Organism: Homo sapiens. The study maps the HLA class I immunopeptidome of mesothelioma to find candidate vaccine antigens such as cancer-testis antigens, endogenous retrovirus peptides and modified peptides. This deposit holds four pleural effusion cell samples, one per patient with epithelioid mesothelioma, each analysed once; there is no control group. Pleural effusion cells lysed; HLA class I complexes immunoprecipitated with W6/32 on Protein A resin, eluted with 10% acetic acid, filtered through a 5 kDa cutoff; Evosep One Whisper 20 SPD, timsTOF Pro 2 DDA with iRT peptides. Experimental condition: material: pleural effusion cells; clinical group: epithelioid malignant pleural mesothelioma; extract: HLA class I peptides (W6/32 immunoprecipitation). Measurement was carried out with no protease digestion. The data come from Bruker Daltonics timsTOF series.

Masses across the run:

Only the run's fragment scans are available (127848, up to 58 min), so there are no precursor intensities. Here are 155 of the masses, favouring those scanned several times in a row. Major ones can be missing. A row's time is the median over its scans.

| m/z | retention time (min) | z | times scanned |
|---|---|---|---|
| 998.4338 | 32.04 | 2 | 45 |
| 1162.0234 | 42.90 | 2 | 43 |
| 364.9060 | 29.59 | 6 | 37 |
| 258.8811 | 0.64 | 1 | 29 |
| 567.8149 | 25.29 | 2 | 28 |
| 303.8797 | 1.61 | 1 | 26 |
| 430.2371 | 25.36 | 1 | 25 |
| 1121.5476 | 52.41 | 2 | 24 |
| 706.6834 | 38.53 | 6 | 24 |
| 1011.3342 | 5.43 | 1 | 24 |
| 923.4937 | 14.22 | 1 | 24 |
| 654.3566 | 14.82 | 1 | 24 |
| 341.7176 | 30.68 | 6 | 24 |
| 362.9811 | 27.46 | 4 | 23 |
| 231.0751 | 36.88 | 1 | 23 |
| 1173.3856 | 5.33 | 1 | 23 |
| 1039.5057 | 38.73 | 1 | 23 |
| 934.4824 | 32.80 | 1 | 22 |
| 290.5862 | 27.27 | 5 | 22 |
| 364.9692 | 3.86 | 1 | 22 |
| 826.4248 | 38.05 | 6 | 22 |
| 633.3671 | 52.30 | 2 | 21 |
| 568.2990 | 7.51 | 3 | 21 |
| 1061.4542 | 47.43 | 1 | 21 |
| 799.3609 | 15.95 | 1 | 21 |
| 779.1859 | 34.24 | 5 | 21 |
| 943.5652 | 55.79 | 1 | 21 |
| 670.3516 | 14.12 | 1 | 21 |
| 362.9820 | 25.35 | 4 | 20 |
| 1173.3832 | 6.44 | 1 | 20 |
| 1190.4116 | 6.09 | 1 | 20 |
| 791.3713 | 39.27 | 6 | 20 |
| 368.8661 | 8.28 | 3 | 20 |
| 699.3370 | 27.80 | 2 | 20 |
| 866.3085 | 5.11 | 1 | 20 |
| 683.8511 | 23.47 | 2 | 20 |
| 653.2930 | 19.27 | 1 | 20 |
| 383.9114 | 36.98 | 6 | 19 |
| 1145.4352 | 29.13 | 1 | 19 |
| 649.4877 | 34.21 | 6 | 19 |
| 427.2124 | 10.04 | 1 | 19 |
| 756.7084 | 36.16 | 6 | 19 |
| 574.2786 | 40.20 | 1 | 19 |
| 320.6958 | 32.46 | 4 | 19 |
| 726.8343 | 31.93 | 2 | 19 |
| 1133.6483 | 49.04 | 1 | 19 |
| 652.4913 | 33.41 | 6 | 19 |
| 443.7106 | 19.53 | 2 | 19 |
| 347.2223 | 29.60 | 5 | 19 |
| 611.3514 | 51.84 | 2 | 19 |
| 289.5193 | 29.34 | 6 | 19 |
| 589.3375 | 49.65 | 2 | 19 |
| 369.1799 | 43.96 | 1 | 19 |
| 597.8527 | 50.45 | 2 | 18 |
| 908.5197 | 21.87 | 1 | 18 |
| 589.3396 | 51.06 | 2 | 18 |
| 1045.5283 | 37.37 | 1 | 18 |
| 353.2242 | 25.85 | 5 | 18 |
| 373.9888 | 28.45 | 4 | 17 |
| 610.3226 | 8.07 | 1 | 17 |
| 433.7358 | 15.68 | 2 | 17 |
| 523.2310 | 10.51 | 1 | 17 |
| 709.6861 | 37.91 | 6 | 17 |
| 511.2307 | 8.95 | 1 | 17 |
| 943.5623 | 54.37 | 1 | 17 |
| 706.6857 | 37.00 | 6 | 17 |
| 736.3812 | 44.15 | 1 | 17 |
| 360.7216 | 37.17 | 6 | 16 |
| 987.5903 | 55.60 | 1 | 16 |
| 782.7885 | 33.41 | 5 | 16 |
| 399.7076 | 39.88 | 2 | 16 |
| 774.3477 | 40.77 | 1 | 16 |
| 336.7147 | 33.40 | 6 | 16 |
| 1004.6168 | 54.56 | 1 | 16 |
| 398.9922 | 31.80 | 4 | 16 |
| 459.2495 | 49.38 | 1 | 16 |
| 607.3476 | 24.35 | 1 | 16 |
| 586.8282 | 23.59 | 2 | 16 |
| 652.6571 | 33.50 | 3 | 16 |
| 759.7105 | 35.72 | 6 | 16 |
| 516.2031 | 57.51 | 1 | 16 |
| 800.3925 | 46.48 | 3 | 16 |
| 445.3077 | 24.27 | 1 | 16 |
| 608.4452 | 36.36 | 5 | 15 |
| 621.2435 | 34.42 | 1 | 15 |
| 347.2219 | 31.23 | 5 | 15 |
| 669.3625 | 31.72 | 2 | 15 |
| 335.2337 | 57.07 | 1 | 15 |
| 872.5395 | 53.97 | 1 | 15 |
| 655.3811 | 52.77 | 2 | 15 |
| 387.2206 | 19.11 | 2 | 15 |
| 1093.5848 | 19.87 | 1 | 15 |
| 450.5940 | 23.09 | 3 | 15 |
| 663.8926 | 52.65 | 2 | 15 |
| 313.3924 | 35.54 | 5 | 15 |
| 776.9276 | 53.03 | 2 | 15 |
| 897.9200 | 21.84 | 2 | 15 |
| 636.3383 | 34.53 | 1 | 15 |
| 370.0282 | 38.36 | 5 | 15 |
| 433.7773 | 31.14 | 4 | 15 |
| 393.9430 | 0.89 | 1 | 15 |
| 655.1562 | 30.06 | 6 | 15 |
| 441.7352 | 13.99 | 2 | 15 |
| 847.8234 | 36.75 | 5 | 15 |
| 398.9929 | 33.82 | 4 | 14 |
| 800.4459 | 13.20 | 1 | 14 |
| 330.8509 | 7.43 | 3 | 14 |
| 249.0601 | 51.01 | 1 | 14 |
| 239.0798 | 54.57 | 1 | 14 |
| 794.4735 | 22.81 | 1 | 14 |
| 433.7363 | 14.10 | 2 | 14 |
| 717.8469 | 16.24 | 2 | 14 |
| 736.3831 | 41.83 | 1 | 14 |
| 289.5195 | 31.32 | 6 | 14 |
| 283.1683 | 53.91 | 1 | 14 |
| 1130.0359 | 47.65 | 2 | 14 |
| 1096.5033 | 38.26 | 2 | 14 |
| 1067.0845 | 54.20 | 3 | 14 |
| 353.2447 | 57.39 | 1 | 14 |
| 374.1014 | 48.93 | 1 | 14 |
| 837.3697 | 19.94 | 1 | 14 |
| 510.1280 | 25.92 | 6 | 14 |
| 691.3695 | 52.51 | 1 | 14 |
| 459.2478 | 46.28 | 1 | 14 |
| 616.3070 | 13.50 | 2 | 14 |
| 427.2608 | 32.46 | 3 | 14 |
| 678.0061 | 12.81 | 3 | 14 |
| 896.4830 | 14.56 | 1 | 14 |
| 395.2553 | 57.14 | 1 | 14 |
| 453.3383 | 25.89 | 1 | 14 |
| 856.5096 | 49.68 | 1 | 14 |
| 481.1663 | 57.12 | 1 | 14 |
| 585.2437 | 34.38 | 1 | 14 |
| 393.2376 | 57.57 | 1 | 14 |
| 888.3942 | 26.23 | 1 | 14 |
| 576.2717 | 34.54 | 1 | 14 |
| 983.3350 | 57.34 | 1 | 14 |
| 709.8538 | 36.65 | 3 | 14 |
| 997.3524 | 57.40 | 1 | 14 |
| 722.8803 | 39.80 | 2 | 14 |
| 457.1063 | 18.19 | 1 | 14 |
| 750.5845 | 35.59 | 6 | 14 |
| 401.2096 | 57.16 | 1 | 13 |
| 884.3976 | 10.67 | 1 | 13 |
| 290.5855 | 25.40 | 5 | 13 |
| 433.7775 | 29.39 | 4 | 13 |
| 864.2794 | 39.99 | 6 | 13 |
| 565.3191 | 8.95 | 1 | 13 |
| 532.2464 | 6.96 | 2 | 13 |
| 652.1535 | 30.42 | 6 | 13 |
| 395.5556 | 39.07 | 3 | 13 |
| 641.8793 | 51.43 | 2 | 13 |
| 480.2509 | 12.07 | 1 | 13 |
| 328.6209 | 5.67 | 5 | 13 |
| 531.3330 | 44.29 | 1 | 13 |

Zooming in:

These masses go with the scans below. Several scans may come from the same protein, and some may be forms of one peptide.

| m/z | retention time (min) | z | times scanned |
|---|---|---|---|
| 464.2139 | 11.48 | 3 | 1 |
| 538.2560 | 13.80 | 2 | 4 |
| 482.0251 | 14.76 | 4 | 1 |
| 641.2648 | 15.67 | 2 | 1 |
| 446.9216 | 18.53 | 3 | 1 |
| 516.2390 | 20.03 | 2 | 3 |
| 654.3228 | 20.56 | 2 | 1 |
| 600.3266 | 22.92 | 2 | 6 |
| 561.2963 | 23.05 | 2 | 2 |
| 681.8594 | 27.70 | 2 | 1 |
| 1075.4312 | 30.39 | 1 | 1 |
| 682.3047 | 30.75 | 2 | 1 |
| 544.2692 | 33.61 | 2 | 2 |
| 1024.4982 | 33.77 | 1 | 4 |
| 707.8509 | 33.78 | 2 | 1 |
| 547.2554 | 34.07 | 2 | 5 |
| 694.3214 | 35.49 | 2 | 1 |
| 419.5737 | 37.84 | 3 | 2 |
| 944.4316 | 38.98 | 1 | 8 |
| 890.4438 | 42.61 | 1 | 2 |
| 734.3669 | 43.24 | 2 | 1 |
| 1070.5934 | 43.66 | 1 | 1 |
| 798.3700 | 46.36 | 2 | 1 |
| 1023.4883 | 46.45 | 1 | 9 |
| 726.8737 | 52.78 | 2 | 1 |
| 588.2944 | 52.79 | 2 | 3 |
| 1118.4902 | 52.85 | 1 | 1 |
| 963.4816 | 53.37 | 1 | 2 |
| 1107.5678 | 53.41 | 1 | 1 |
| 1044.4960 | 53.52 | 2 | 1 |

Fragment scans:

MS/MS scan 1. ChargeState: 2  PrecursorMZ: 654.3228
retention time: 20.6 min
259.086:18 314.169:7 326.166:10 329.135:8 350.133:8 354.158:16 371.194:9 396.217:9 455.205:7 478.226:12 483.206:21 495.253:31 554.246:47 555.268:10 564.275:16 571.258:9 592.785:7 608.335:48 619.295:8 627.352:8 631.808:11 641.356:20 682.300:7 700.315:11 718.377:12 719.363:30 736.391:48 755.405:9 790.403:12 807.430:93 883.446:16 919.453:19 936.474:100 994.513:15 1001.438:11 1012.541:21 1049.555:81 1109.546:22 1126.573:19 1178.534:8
Fragment matches: 495.253 y4 | 608.335 y5 | 736.391 y6 | 807.430 y7 | 936.474 y8 | 1049.555 y9 | 259.086 b2 | 700.315 b6 | 1012.541 b9 | 1126.573 b10 | 350.133 y3-NH3 | 478.226 y4-NH3 | 719.363 y6-NH3 | 790.403 y7-NH3 | 919.453 y8-NH3 | 354.158 b3-H2O | 483.206 b4-H2O | 554.246 b5-H2O | 682.300 b6-H2O | 994.513 b9-H2O | 1109.546 b10-NH3 | 555.268 b10-NH3²⁺ | 314.169 internal IEA
Matches:
- EEIEAQIKANY | 0.99
From: 26S proteasome non-ATPase regulatory subunit 9 (PSMD9, O00233)

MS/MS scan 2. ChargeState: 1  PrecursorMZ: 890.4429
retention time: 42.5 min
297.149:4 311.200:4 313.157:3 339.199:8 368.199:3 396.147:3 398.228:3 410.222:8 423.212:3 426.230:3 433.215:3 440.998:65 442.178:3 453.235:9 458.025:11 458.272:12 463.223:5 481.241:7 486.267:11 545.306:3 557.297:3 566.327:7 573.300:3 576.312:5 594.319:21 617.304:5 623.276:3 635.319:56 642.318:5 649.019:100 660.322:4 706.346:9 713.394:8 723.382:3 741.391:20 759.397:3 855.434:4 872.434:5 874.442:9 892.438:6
Fragment matches: 410.222 y3 | 635.319 y6 | 706.346 y7 | 481.241 b6 | 594.319 b7 | 741.391 b8 | 463.223 b6-H2O | 576.312 b7-H2O | 723.382 b8-H2O | 566.327 a7 | 713.394 a8 | 872.434 precursor-H2O | 339.199 internal PGAL | 486.267 internal PGALF
Matches:
- SPAPGALFM | 0.99
From: E3 ubiquitin-protein ligase MYCBP2 (MYCBP2, O75592)

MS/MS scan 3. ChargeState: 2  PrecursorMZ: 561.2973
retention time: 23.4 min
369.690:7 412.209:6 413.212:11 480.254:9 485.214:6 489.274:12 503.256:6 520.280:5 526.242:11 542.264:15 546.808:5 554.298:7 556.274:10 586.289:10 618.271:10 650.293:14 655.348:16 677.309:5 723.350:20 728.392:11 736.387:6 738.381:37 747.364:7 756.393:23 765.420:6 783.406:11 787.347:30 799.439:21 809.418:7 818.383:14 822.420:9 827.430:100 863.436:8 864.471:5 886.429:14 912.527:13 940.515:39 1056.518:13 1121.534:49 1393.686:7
Fragment matches: 542.264 b4 | 655.348 b5 | 756.393 b6 | 827.430 b7 | 940.515 b8 | 738.381 b6-H2O | 809.418 b7-H2O | 728.392 a6 | 799.439 a7 | 912.527 a8
Matches:
- RQQELTALY | 0.98
From: GRB10-interacting GYF protein 2 (GIGYF2, Q6Y7W6)
Probable co-eluting peptide: AYVHM(+15.99)VTHF, 2+, precursor 560.76. Ions: 503.256 y4 | 618.271 b5 | 650.293 y5 | 787.347 y6 | 818.383 b7 | 886.429 y7

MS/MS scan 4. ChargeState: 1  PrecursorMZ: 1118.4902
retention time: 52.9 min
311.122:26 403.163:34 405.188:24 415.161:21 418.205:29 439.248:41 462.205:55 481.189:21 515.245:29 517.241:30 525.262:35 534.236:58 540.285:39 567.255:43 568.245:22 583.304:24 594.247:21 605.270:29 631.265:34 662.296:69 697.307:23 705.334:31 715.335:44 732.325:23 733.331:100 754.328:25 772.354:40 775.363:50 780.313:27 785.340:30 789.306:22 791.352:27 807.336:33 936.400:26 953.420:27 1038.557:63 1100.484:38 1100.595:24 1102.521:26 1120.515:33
Fragment matches: 534.236 b4 | 662.296 b5 | 733.331 b6 | 953.420 b8 | 568.245 y5-NH3 | 936.400 b8-NH3 | 705.334 a6 | 1100.484 precursor-H2O
Matches:
- AEWFQAGYF | 0.99
From: GRB10-interacting GYF protein 2 (GIGYF2, Q6Y7W6) (or a close relative)

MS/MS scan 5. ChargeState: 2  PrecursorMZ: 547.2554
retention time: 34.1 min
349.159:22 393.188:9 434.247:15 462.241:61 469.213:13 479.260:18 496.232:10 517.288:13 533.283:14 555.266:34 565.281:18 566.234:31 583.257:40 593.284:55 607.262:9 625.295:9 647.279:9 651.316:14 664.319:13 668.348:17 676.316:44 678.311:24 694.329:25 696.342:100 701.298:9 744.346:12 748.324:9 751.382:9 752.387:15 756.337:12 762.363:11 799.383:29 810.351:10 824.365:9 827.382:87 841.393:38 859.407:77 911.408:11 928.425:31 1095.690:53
Fragment matches: 625.295 y5 | 762.363 y6 | 859.407 y7 | 469.213 b4 | 583.257 b5 | 696.342 b6 | 827.382 b7 | 928.425 b8 | 744.346 y6-H2O | 841.393 y7-H2O | 566.234 b5-NH3 | 810.351 b7-NH3 | 911.408 b8-NH3 | 555.266 a5 | 668.348 a6 | 799.383 a7 | 349.159 internal PHN | 462.241 internal PHNL | 496.232 internal HNLM | 593.284 internal PHNLM | 694.329 internal PHNLMT
Matches:
- AYPHNLMTF | 0.99
From: Translocating chain-associated membrane protein 1 (TRAM1, Q15629)

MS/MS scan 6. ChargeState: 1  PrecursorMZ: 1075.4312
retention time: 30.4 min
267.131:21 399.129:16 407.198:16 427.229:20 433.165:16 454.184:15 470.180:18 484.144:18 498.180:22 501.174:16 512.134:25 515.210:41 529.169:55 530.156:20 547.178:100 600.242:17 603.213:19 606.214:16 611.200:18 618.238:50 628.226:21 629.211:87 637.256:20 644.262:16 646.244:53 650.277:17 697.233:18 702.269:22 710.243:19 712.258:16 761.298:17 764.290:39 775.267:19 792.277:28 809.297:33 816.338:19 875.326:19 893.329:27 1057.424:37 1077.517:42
Fragment matches: 267.131 y2 | 547.178 b5 | 646.244 b6 | 809.297 b7 | 529.169 b5-H2O | 530.156 b5-NH3 | 628.226 b6-H2O | 629.211 b6-NH3 | 792.277 b7-NH3 | 893.329 b8-NH3 | 1057.424 precursor-H2O
Matches:
- MENGDVYTF | 0.90
From: E3 ubiquitin-protein ligase MYCBP2 (MYCBP2, O75592)

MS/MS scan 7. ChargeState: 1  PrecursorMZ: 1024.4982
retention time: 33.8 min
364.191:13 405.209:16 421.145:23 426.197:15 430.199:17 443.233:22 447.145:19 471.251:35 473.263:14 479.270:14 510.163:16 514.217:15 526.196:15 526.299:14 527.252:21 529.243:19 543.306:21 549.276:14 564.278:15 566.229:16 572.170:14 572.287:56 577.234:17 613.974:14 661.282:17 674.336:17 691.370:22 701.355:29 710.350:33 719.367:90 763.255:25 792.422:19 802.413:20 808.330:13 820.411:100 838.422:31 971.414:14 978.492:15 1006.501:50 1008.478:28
Fragment matches: 710.350 y6 | 471.251 b5 | 572.287 b6 | 719.367 b7 | 820.411 b8 | 701.355 b7-H2O | 802.413 b8-H2O | 691.370 a7 | 792.422 a8 | 1006.501 precursor-H2O | 405.209 internal GVTF
Matches:
- KEGGVTFTW | 0.99
From: Signal transducer and activator of transcription 3 (STAT3, P40763)

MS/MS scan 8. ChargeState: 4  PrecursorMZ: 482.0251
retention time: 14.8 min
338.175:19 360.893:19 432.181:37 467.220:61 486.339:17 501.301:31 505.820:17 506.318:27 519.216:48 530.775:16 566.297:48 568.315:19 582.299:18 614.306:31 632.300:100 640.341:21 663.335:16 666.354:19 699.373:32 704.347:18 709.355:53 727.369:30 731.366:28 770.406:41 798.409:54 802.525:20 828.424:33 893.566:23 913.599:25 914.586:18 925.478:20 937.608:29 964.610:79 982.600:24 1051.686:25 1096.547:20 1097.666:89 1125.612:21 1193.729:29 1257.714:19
Fragment matches: 432.181 y3 | 519.216 y4 | 632.300 y5 | 731.366 y6 | 828.424 y7 | 925.478 y8 | 913.599 b8 | 1097.666 b10 | 614.306 y5-H2O | 982.600 b9-H2O | 338.175 internal LSH | 467.220 internal LSHE | 663.335 internal PVLSHE
Matches:
- AIRKKSTKSPPVLSHEF | 0.90
From: Translocating chain-associated membrane protein 1 (TRAM1, Q15629)

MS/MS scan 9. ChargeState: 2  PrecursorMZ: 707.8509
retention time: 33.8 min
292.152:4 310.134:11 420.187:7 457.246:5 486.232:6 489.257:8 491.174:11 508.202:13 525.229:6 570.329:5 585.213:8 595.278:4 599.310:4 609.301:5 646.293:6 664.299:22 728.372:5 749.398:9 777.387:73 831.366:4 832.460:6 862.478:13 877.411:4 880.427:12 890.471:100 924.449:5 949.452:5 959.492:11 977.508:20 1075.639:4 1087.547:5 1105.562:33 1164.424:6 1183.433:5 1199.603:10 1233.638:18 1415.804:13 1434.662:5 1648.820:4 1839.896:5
Fragment matches: 310.134 y2 | 525.229 y4 | 880.427 y7 | 664.299 b5 | 777.387 b6 | 890.471 b7 | 977.508 b8 | 489.257 b8²⁺ | 1105.562 b9 | 1233.638 b10 | 420.187 y3-H2O | 508.202 y4-NH3 | 646.293 b5-H2O | 959.492 b8-H2O | 1087.547 b9-H2O | 749.398 a6 | 862.478 a7 | 486.232 internal WGEI
Matches:
- KYWGEIISQQY | 0.99
From: Insulin-degrading enzyme (IDE, P14735)

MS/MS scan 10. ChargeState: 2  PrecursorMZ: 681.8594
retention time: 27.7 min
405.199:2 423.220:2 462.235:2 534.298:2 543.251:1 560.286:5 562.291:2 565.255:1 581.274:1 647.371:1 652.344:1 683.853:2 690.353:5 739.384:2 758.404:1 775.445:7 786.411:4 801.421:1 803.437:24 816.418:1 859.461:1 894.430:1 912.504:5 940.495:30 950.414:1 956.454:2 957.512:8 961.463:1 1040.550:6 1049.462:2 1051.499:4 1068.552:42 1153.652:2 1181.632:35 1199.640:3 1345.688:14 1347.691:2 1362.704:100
Fragment matches: 423.220 y3 | 801.421 y6 | 562.291 b4 | 690.353 b5 | 803.437 b6 | 940.495 b7 | 1068.552 b8 | 1181.632 b9 | 543.251 y4-NH3 | 786.411 b6-NH3 | 462.235 b7-NH3²⁺ | 534.298 a4 | 775.445 a6 | 912.504 a7 | 1040.550 a8 | 1153.652 a9 | 1362.704 precursor
Matches:
- RYLEQLHQLY | 0.99
From: Signal transducer and activator of transcription 3 (STAT3, P40763)

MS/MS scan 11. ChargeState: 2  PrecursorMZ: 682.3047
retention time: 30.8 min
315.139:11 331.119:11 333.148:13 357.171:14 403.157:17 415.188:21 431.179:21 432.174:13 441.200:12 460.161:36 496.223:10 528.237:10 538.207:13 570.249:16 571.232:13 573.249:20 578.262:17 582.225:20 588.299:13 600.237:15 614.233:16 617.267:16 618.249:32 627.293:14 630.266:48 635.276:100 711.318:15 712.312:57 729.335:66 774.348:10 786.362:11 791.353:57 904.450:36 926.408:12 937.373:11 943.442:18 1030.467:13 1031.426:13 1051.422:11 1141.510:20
Fragment matches: 333.148 y2 | 578.262 y5 | 635.276 y6 | 791.353 y8 | 904.450 y9 | 331.119 b3 | 460.161 b4 | 573.249 b5 | 630.266 b6 | 729.335 b7 | 786.362 b8 | 1031.426 b11 | 315.139 y2-H2O | 403.157 y3-NH3 | 617.267 y6-H2O | 618.249 y6-NH3 | 774.348 y8-NH3 | 711.318 b7-H2O | 712.312 b7-NH3 | 926.408 b10-H2O | 1141.510 b12-H2O | 432.174 a4 | 357.171 internal NEL
Matches:
- SENELGVGGTSQW | 0.99
From: Protein transport protein Sec23B (SEC23B, Q15437)

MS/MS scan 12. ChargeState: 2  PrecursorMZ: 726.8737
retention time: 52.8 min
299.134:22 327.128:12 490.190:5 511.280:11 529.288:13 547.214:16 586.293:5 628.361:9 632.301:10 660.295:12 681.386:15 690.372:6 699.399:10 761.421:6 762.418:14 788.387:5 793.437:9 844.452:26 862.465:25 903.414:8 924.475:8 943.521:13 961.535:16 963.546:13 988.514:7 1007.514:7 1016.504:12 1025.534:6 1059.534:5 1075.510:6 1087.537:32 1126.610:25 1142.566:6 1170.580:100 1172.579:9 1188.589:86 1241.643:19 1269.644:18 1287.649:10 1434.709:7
Fragment matches: 793.437 y7 | 963.546 y9 | 1126.610 y10 | 327.128 b2 | 490.190 b3 | 547.214 b4 | 660.295 b5 | 788.387 b6 | 903.414 b7 | 1016.504 b8 | 1087.537 b9 | 1188.589 b10 | 1287.649 b11 | 1170.580 b10-H2O | 586.293 b10-NH3²⁺ | 1269.644 b11-H2O | 299.134 a2 | 632.301 a5 | 988.514 a8 | 1059.534 a9
Matches:
- YYYGIKDLATVF | 0.99
From: Translocating chain-associated membrane protein 1 (TRAM1, Q15629)

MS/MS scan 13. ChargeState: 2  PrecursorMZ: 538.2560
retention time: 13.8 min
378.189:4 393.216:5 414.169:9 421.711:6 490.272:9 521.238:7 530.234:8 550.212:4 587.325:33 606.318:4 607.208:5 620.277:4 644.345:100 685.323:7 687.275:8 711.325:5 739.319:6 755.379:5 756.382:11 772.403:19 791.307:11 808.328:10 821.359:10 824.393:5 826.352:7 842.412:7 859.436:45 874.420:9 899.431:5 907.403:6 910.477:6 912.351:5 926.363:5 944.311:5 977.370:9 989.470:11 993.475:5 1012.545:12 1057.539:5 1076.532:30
Fragment matches: 490.272 y4 | 587.325 y5 | 644.345 y6 | 772.403 y7 | 859.436 y8 | 755.379 y7-NH3 | 378.189 y7-NH3²⁺ | 842.412 y8-NH3 | 421.711 y8-NH3²⁺
Matches:
- SESQGPPRAF | 0.99
From: 26S proteasome non-ATPase regulatory subunit 9 (PSMD9, O00233)

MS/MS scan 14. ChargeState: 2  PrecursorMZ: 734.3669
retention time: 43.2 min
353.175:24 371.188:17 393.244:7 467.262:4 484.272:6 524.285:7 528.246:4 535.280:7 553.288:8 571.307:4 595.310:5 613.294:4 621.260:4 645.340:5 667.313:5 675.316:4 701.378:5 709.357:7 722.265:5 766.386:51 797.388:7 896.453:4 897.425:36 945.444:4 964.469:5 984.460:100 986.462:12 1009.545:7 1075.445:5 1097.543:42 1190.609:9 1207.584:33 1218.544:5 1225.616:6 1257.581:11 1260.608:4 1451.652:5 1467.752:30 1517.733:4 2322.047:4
Fragment matches: 393.244 y3 | 524.285 y4 | 595.310 y5 | 709.357 y6 | 766.386 y7 | 897.425 y8 | 984.460 y9 | 1097.543 y10 | 1225.616 y11 | 613.294 y11²⁺ | 371.188 b3 | 484.272 b4 | 571.307 b5 | 1207.584 y11-H2O | 353.175 b3-H2O | 553.288 b5-H2O
Matches:
- ELQLSMGNAMFVK | 0.99
From: Alpha-1-antichymotrypsin (SERPINA3, P01011)

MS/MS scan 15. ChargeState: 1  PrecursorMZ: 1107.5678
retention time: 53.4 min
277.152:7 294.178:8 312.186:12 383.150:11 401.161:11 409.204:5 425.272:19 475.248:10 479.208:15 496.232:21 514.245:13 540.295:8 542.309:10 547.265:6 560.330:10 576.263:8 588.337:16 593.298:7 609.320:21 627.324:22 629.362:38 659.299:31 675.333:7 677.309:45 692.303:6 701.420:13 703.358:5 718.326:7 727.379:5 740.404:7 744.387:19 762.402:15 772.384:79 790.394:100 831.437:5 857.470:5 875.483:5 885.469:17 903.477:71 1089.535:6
Fragment matches: 629.362 y5 | 744.387 y6 | 277.152 b2 | 479.208 b4 | 576.263 b5 | 677.309 b6 | 790.394 b7 | 903.477 b8 | 659.299 b6-H2O | 772.384 b7-H2O | 885.469 b8-H2O | 762.402 a7 | 875.483 a8 | 294.178 internal PTI-H2O | 312.186 internal PTI | 401.161 internal SDPT | 425.272 internal PTIL
Matches:
- YISDPTILW | 0.99
From: Translocating chain-associated membrane protein 1 (TRAM1, Q15629)

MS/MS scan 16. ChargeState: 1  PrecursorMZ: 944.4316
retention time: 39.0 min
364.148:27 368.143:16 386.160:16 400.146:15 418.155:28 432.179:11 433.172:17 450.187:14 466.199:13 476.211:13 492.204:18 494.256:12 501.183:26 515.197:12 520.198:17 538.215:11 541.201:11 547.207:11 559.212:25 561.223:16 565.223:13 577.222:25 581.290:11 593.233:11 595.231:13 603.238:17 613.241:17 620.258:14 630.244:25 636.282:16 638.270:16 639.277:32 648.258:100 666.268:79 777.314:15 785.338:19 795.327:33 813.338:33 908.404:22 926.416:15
Fragment matches: 494.256 y5 | 581.290 y6 | 364.148 b3 | 538.215 b5 | 595.231 b6 | 666.268 b7 | 813.338 b8 | 433.172 b4-H2O | 520.198 b5-H2O | 577.222 b6-H2O | 648.258 b7-H2O | 795.327 b8-H2O | 638.270 a7 | 785.338 a8 | 926.416 precursor-H2O
Matches:
- TFDSSGAFL | 0.99
From: GRB10-interacting GYF protein 2 (GIGYF2, Q6Y7W6)

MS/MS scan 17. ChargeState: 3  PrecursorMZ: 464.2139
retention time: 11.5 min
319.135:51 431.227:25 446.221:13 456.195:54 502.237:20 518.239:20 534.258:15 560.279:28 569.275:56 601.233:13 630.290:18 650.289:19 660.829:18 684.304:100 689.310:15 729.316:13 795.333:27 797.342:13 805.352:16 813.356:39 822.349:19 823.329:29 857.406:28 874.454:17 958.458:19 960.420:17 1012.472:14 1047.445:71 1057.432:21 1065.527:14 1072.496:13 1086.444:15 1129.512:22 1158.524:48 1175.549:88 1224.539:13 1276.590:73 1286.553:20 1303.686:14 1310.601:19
Fragment matches: 319.135 y2 | 456.195 y3 | 569.275 y4 | 684.304 y5 | 813.356 y6 | 960.420 y7 | 1047.445 y8 | 1175.549 y9 | 1276.590 y10 | 431.227 b4 | 822.349 b7 | 1072.496 b9 | 795.333 y6-H2O | 1158.524 y9-NH3 | 630.290 y10-NH3²⁺ | 560.279 b5-H2O | 689.310 b6-H2O | 805.352 b7-NH3
Matches:
- NTKSFEDIHHY | 0.99
From: GTPase KRas (KRAS, P01116)

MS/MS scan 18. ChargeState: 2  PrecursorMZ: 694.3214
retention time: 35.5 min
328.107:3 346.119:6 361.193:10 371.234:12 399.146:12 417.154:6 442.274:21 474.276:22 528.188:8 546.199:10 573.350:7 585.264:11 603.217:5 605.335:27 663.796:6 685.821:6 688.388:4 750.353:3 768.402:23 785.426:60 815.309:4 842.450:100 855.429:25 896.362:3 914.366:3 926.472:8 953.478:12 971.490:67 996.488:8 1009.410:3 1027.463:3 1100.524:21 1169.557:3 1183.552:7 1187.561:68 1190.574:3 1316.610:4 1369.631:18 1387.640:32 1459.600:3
Fragment matches: 361.193 y2 | 474.276 y3 | 573.350 y4 | 688.388 y5 | 785.426 y6 | 842.450 y7 | 971.490 y8 | 1100.524 y9 | 1187.561 y10 | 1316.610 y11 | 417.154 b4 | 546.199 b5 | 603.217 b6 | 815.309 b8 | 914.366 b9 | 1027.463 b10 | 1183.552 b11 | 768.402 y6-NH3 | 953.478 y8-H2O | 1169.557 y10-H2O | 585.264 y10-H2O²⁺ | 399.146 b4-H2O | 528.188 b5-H2O | 896.362 b9-H2O | 685.821 precursor-NH3²⁺ | 1387.640 precursor | 328.107 internal ESE-H2O | 346.119 internal ESE
Matches:
- AESEEGPDVLRW | 0.99
From: Protein transport protein Sec23B (SEC23B, Q15437)

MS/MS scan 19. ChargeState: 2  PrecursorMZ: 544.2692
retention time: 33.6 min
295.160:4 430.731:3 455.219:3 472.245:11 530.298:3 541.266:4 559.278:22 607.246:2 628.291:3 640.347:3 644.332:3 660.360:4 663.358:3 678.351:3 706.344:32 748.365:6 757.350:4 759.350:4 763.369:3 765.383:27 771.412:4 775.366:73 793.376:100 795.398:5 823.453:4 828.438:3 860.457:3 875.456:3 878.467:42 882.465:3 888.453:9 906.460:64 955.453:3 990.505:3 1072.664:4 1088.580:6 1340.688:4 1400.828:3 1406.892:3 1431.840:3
Fragment matches: 295.160 y2 | 472.245 b4 | 559.278 b5 | 706.344 b6 | 793.376 b7 | 906.460 b8 | 455.219 b4-NH3 | 541.266 b5-H2O | 775.366 b7-H2O | 888.453 b8-H2O | 678.351 a6 | 765.383 a7 | 878.467 a8
Matches:
- RLSDSFSLY | 0.99
From: Protein transport protein Sec23B (SEC23B, Q15437)

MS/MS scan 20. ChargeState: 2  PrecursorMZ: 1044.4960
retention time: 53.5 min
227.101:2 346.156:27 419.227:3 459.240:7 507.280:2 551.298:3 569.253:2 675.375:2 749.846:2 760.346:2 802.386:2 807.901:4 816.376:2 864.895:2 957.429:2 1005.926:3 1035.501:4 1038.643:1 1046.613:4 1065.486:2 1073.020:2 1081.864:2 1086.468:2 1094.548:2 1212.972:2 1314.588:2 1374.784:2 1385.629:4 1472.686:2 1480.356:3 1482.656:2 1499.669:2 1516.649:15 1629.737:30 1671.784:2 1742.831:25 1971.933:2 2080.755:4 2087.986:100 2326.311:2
Fragment matches: 346.156 y3 | 459.240 y4 | 569.253 b5 | 957.429 b8 | 1086.468 b9 | 1314.588 b11 | 1385.629 b12 | 1516.649 b13 | 1629.737 b14 | 1742.831 b15 | 1035.501 precursor-H2O²⁺ | 2087.986 precursor | 227.101 internal PE
Matches:
- LPDQDKMEEVEAMLLPET | 0.90
From: Alpha-1-antichymotrypsin (SERPINA3, P01011)

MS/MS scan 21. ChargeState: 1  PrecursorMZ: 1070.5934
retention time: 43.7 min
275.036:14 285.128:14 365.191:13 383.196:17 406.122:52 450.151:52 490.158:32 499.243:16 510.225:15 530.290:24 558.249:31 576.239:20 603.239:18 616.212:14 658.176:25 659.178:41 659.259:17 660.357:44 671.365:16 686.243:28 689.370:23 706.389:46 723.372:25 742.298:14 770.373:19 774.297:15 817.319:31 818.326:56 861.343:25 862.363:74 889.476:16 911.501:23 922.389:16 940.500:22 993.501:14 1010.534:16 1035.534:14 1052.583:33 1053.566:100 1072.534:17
Fragment matches: 383.196 y3 | 365.191 y3-H2O | 706.389 y6-NH3 | 671.365 b6-NH3 | 1052.583 precursor-H2O | 1053.566 precursor-NH3
Matches:
- AYLLNLNHL | 0.60
From: Translocating chain-associated membrane protein 1 (TRAM1, Q15629), if the peptide is right

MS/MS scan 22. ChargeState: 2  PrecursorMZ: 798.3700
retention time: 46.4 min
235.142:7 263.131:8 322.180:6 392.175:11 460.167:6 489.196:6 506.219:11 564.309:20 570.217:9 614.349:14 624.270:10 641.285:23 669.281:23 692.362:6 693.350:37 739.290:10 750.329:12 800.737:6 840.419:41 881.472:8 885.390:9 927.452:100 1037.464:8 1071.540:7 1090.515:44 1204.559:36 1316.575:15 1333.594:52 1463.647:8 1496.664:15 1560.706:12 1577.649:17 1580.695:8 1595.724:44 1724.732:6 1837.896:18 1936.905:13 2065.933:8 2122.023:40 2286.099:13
Fragment matches: 322.180 y2 | 564.309 y4 | 693.350 y5 | 840.419 y6 | 927.452 y7 | 1090.515 y8 | 1204.559 y9 | 1333.594 y10 | 1496.664 y11 | 263.131 b2 | 392.175 b3 | 506.219 b4 | 669.281 b5 | 1316.575 y10-NH3 | 489.196 b4-NH3 | 739.290 b6-NH3 | 235.142 a2 | 641.285 a5 | 1595.724 precursor | 570.217 internal YENY
Matches:
- VYENYSFEELRF | 0.99
From: E3 ubiquitin-protein ligase MYCBP2 (MYCBP2, O75592)

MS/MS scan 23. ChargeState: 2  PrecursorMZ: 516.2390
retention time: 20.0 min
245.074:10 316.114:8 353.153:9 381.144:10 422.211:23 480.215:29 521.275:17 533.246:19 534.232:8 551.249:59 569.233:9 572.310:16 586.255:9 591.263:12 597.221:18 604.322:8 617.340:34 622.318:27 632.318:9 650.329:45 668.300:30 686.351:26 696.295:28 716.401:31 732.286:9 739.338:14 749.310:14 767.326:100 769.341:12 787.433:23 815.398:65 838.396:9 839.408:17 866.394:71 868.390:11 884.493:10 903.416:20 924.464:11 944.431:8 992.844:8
Fragment matches: 572.310 y5 | 686.351 y7 | 815.398 y8 | 944.431 y9 | 597.221 b6 | 696.295 b7 | 767.326 b8 | 866.394 b9 | 749.310 b8-H2O | 569.233 a6 | 668.300 a7 | 739.338 a8 | 838.396 a9 | 381.144 internal EGGH
Matches:
- SEEGGHVAVF | 0.99
From: 6-phosphofructo-2-kinase/fructose-2,6-bisphosphatase 4 (PFKFB4, Q16877)
Probable co-eluting peptide: DEAVGVQKW, 2+, precursor 516.26. Ions: 245.074 b2 | 316.114 b3 | 617.340 y5 | 716.401 y6 | 787.433 y7

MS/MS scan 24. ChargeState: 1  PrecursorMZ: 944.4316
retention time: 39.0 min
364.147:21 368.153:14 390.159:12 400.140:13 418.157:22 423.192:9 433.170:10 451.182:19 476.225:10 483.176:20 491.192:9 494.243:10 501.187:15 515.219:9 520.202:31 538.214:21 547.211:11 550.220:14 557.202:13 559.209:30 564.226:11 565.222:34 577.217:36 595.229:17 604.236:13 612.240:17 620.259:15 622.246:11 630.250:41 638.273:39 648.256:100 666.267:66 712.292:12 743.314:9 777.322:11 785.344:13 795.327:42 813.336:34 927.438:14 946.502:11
Same precursor as scan 16 and at about the same time. Recurring here: scan 16's b3, b5, b6, b7 and b8.
Fragment matches: 364.147 b3 | 451.182 b4 | 538.214 b5 | 595.229 b6 | 666.267 b7 | 813.336 b8 | 433.170 b4-H2O | 520.202 b5-H2O | 577.217 b6-H2O | 648.256 b7-H2O | 795.327 b8-H2O | 638.273 a7 | 785.344 a8
Matches:
- TFDSSGAFL | 0.99
From: GRB10-interacting GYF protein 2 (GIGYF2, Q6Y7W6)

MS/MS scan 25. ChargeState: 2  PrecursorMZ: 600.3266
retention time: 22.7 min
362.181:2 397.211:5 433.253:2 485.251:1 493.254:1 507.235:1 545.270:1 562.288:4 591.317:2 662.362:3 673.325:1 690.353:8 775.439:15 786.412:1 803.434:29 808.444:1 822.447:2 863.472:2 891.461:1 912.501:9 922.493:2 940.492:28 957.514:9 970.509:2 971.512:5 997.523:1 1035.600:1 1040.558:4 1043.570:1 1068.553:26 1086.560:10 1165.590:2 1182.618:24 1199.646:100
Against scan 10, this peptide measures about 163.07 Da lighter. Recurring here: scan 10's b4, b5, b6, b7 and b8.
Fragment matches: 397.211 y3 | 433.253 b3 | 562.288 b4 | 690.353 b5 | 803.434 b6 | 940.492 b7 | 1068.553 b8 | 545.270 b4-NH3 | 673.325 b5-NH3 | 786.412 b6-NH3 | 922.493 b7-H2O | 662.362 a5 | 775.439 a6 | 912.501 a7 | 1040.558 a8 | 591.317 precursor-H2O²⁺ | 1199.646 precursor
Matches:
- RYLEQLHQL | 0.99
From: Signal transducer and activator of transcription 3 (STAT3, P40763)

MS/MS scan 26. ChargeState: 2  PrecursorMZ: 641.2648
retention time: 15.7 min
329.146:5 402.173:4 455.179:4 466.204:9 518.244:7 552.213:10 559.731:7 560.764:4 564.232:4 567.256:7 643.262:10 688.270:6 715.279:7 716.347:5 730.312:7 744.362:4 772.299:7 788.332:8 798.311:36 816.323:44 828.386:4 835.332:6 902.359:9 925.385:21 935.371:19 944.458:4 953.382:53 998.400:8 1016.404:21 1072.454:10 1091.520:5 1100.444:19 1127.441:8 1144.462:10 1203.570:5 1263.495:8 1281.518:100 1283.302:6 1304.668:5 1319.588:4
Fragment matches: 329.146 y2 | 466.204 y3 | 567.256 y4 | 730.312 y5 | 902.359 y7 | 1016.404 y8 | 1144.462 y9 | 552.213 b5 | 715.279 b6 | 816.323 b7 | 953.382 b8 | 1100.444 b9 | 998.400 y8-H2O | 1127.441 y9-NH3 | 564.232 y9-NH3²⁺ | 798.311 b7-H2O | 935.371 b8-H2O | 788.332 a7 | 925.385 a8 | 1072.454 a9 | 1281.518 precursor | 402.173 internal YTH
Matches:
- HQNGDYTHFY | 0.99
From: Small G protein signaling modulator 1 (SGSM1, Q2NKQ1) (or a close relative)

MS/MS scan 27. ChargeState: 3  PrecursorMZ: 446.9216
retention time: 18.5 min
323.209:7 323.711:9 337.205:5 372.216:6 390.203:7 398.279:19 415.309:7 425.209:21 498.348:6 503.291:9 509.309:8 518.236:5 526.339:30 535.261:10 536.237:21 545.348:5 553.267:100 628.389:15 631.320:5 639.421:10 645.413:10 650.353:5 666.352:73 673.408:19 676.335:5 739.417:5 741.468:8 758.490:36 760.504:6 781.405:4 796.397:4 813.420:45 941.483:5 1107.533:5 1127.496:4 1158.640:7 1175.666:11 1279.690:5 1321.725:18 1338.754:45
Fragment matches: 425.209 y3 | 553.267 y4 | 666.352 y5 | 813.420 y6 | 941.483 y7 | 398.279 b3 | 526.339 b4 | 673.408 b5 | 337.205 b5²⁺ | 535.261 y4-H2O | 536.237 y4-NH3 | 796.397 y6-NH3 | 509.309 b4-NH3 | 498.348 a4 | 645.413 a5 | 1338.754 precursor
Matches:
- RIKQFLQSRY | 0.99
From: Signal transducer and activator of transcription 3 (STAT3, P40763)

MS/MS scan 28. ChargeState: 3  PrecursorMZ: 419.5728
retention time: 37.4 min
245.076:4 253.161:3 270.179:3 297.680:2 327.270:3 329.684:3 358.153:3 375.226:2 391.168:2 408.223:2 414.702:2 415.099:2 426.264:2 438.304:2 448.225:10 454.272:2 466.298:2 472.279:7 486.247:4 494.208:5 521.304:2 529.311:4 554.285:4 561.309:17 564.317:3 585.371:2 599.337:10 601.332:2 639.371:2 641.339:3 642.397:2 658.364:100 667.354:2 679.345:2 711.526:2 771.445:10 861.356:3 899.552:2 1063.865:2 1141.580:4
Fragment matches: 448.225 y3 | 561.309 y4 | 658.364 y5 | 329.684 y5²⁺ | 771.445 y6 | 899.552 y7 | 245.076 b2 | 358.153 b3 | 486.247 b4 | 599.337 b5 | 641.339 y5-NH3 | 679.345 b6-NH3 | 454.272 internal PIRS
Matches:
- DELKIPIRSW | 0.90
From: Protein transport protein Sec23B (SEC23B, Q15437)

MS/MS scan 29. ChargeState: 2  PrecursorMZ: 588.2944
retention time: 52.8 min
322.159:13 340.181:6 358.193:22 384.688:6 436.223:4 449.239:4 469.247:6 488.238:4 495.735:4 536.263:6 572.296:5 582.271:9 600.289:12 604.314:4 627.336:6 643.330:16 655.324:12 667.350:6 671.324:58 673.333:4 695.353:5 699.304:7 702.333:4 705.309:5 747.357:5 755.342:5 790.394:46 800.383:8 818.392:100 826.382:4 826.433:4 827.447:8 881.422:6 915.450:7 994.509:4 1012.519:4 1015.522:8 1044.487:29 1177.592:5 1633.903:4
Fragment matches: 358.193 y3 | 826.433 y7 | 1012.519 y8 | 600.289 b4 | 671.324 b5 | 818.392 b6 | 915.450 b7 | 1044.487 b8 | 340.181 y3-H2O | 695.353 y6-H2O | 994.509 y8-H2O | 800.383 b6-H2O | 572.296 a4 | 643.330 a5 | 790.394 a6 | 469.247 internal LHAF
Matches:
- YWLHAFPEL | 0.99
From: Translocating chain-associated membrane protein 1 (TRAM1, Q15629)

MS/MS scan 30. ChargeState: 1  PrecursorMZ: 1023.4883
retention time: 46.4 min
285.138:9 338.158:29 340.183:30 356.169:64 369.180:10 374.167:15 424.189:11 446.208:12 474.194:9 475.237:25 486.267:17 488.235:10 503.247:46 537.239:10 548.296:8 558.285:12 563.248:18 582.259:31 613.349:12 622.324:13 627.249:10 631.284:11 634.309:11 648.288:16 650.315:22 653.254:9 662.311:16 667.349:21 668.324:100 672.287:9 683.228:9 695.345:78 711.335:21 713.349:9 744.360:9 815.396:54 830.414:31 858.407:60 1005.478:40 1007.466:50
Fragment matches: 668.324 y5 | 815.396 y6 | 356.169 b3 | 582.259 b5 | 695.345 b6 | 858.407 b7 | 650.315 y5-H2O | 667.349 a6 | 830.414 a7 | 1005.478 precursor-H2O | 340.183 internal PEL | 374.167 internal FPE | 503.247 internal PELY
Matches:
- HAFPELYF | 0.99
From: Translocating chain-associated membrane protein 1 (TRAM1, Q15629) (or a close relative)

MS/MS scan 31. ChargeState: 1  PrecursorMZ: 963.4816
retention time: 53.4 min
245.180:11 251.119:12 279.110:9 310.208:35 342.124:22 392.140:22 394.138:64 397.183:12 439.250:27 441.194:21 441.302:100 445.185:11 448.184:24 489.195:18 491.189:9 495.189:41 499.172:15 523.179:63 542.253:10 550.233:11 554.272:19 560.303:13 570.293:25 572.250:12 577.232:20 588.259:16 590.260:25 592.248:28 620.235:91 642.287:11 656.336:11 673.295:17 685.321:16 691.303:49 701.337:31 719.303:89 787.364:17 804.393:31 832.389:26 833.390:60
Fragment matches: 245.180 y2 | 441.302 y4 | 279.110 b2 | 394.138 b3 | 523.179 b4 | 620.235 b5 | 719.303 b6 | 832.389 b7 | 251.119 a2 | 495.189 a4 | 691.303 a6 | 804.393 a7 | 310.208 internal PVL | 342.124 internal DEP | 392.140 internal FDE | 439.250 internal EPVL | 441.194 internal DEPV | 489.195 internal FDEP
Matches:
- MFDEPVLL | 0.99
From: E3 ubiquitin-protein ligase MYCBP2 (MYCBP2, O75592)

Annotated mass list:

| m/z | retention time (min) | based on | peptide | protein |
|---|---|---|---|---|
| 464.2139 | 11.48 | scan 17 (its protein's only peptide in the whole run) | NTKSFEDIHHY | KRAS (rests on one peptide) |
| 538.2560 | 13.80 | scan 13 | SESQGPPRAF | PSMD9 |
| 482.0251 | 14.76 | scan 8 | AIRKKSTKSPPVLSHEF | TRAM1 |
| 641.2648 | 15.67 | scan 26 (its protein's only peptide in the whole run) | HQNGDYTHFY | SGSM1 (or a close relative) (rests on one peptide) |
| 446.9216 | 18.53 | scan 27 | RIKQFLQSRY | STAT3 |
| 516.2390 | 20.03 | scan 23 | SEEGGHVAVF | PFKFB4 |
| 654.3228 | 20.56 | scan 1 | EEIEAQIKANY | PSMD9 |
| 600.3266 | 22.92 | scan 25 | RYLEQLHQL | STAT3 |
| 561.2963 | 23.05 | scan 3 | RQQELTALY | GIGYF2 |
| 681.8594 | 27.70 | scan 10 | RYLEQLHQLY | STAT3 |
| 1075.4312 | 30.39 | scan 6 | MENGDVYTF | MYCBP2 |
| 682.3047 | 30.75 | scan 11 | SENELGVGGTSQW | SEC23B |
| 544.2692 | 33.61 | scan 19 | RLSDSFSLY | SEC23B |
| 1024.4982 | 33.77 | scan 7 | KEGGVTFTW | STAT3 |
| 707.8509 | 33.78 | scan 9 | KYWGEIISQQY | IDE |
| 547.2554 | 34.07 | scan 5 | AYPHNLMTF | TRAM1 |
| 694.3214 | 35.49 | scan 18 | AESEEGPDVLRW | SEC23B |
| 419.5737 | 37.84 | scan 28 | DELKIPIRSW | SEC23B |
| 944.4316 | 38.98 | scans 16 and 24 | TFDSSGAFL | GIGYF2 |
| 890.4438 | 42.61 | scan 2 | SPAPGALFM | MYCBP2 |
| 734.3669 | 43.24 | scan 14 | ELQLSMGNAMFVK | SERPINA3 |
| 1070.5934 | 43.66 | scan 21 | AYLLNLNHL (uncertain) | TRAM1, if the peptide is right |
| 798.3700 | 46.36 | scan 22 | VYENYSFEELRF | MYCBP2 |
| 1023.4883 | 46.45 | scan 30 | HAFPELYF | TRAM1 (or a close relative) |
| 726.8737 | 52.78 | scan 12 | YYYGIKDLATVF | TRAM1 |
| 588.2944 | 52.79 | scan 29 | YWLHAFPEL | TRAM1 |
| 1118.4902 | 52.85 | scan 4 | AEWFQAGYF | GIGYF2 (or a close relative) |
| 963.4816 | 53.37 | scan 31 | MFDEPVLL | MYCBP2 |
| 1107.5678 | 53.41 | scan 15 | YISDPTILW | TRAM1 |
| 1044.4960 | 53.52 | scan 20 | LPDQDKMEEVEAMLLPET | SERPINA3 |

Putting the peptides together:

- Scans 1 and 13: 2 peptides of 26S proteasome non-ATPase regulatory subunit 9 (PSMD9, O00233). These scans cover residues 31-41 and 127-136 of its 223 residues.
- Scans 2, 6, 22 and 31: 4 peptides of E3 ubiquitin-protein ligase MYCBP2 (MYCBP2, O75592). These scans cover residues 31-39, 956-964, 1318-1325 and 2378-2389 of its 4678 residues.
- Scans 3, 4, 16 and 24: 3 peptides of GRB10-interacting GYF protein 2 (GIGYF2, Q6Y7W6). These scans cover residues 299-307, 555-563 and 612-620 of its 1299 residues. 1 of the peptides could also come from a close relative.
- Scans 5, 8, 12, 15, 29 and 30: 6 peptides of Translocating chain-associated membrane protein 1 (TRAM1, Q15629). These scans cover residues 2-18, 73-84, 145-153, 155-163 and 175-185 of its 374 residues. 1 of the peptides could also come from a close relative. Scan 21 may belong here too.
- Scans 7, 10, 25 and 27: 4 peptides of Signal transducer and activator of transcription 3 (STAT3, P40763). These scans cover residues 13-22, 85-94 and 615-623 of its 770 residues.
- Scans 11, 18, 19 and 28: 4 peptides of Protein transport protein Sec23B (SEC23B, Q15437). These scans cover residues 306-315, 436-448, 536-547 and 571-579 of its 767 residues.
- Scans 14 and 20: 2 peptides of Alpha-1-antichymotrypsin (SERPINA3, P01011). These scans cover residues 132-144 and 278-295 of its 423 residues.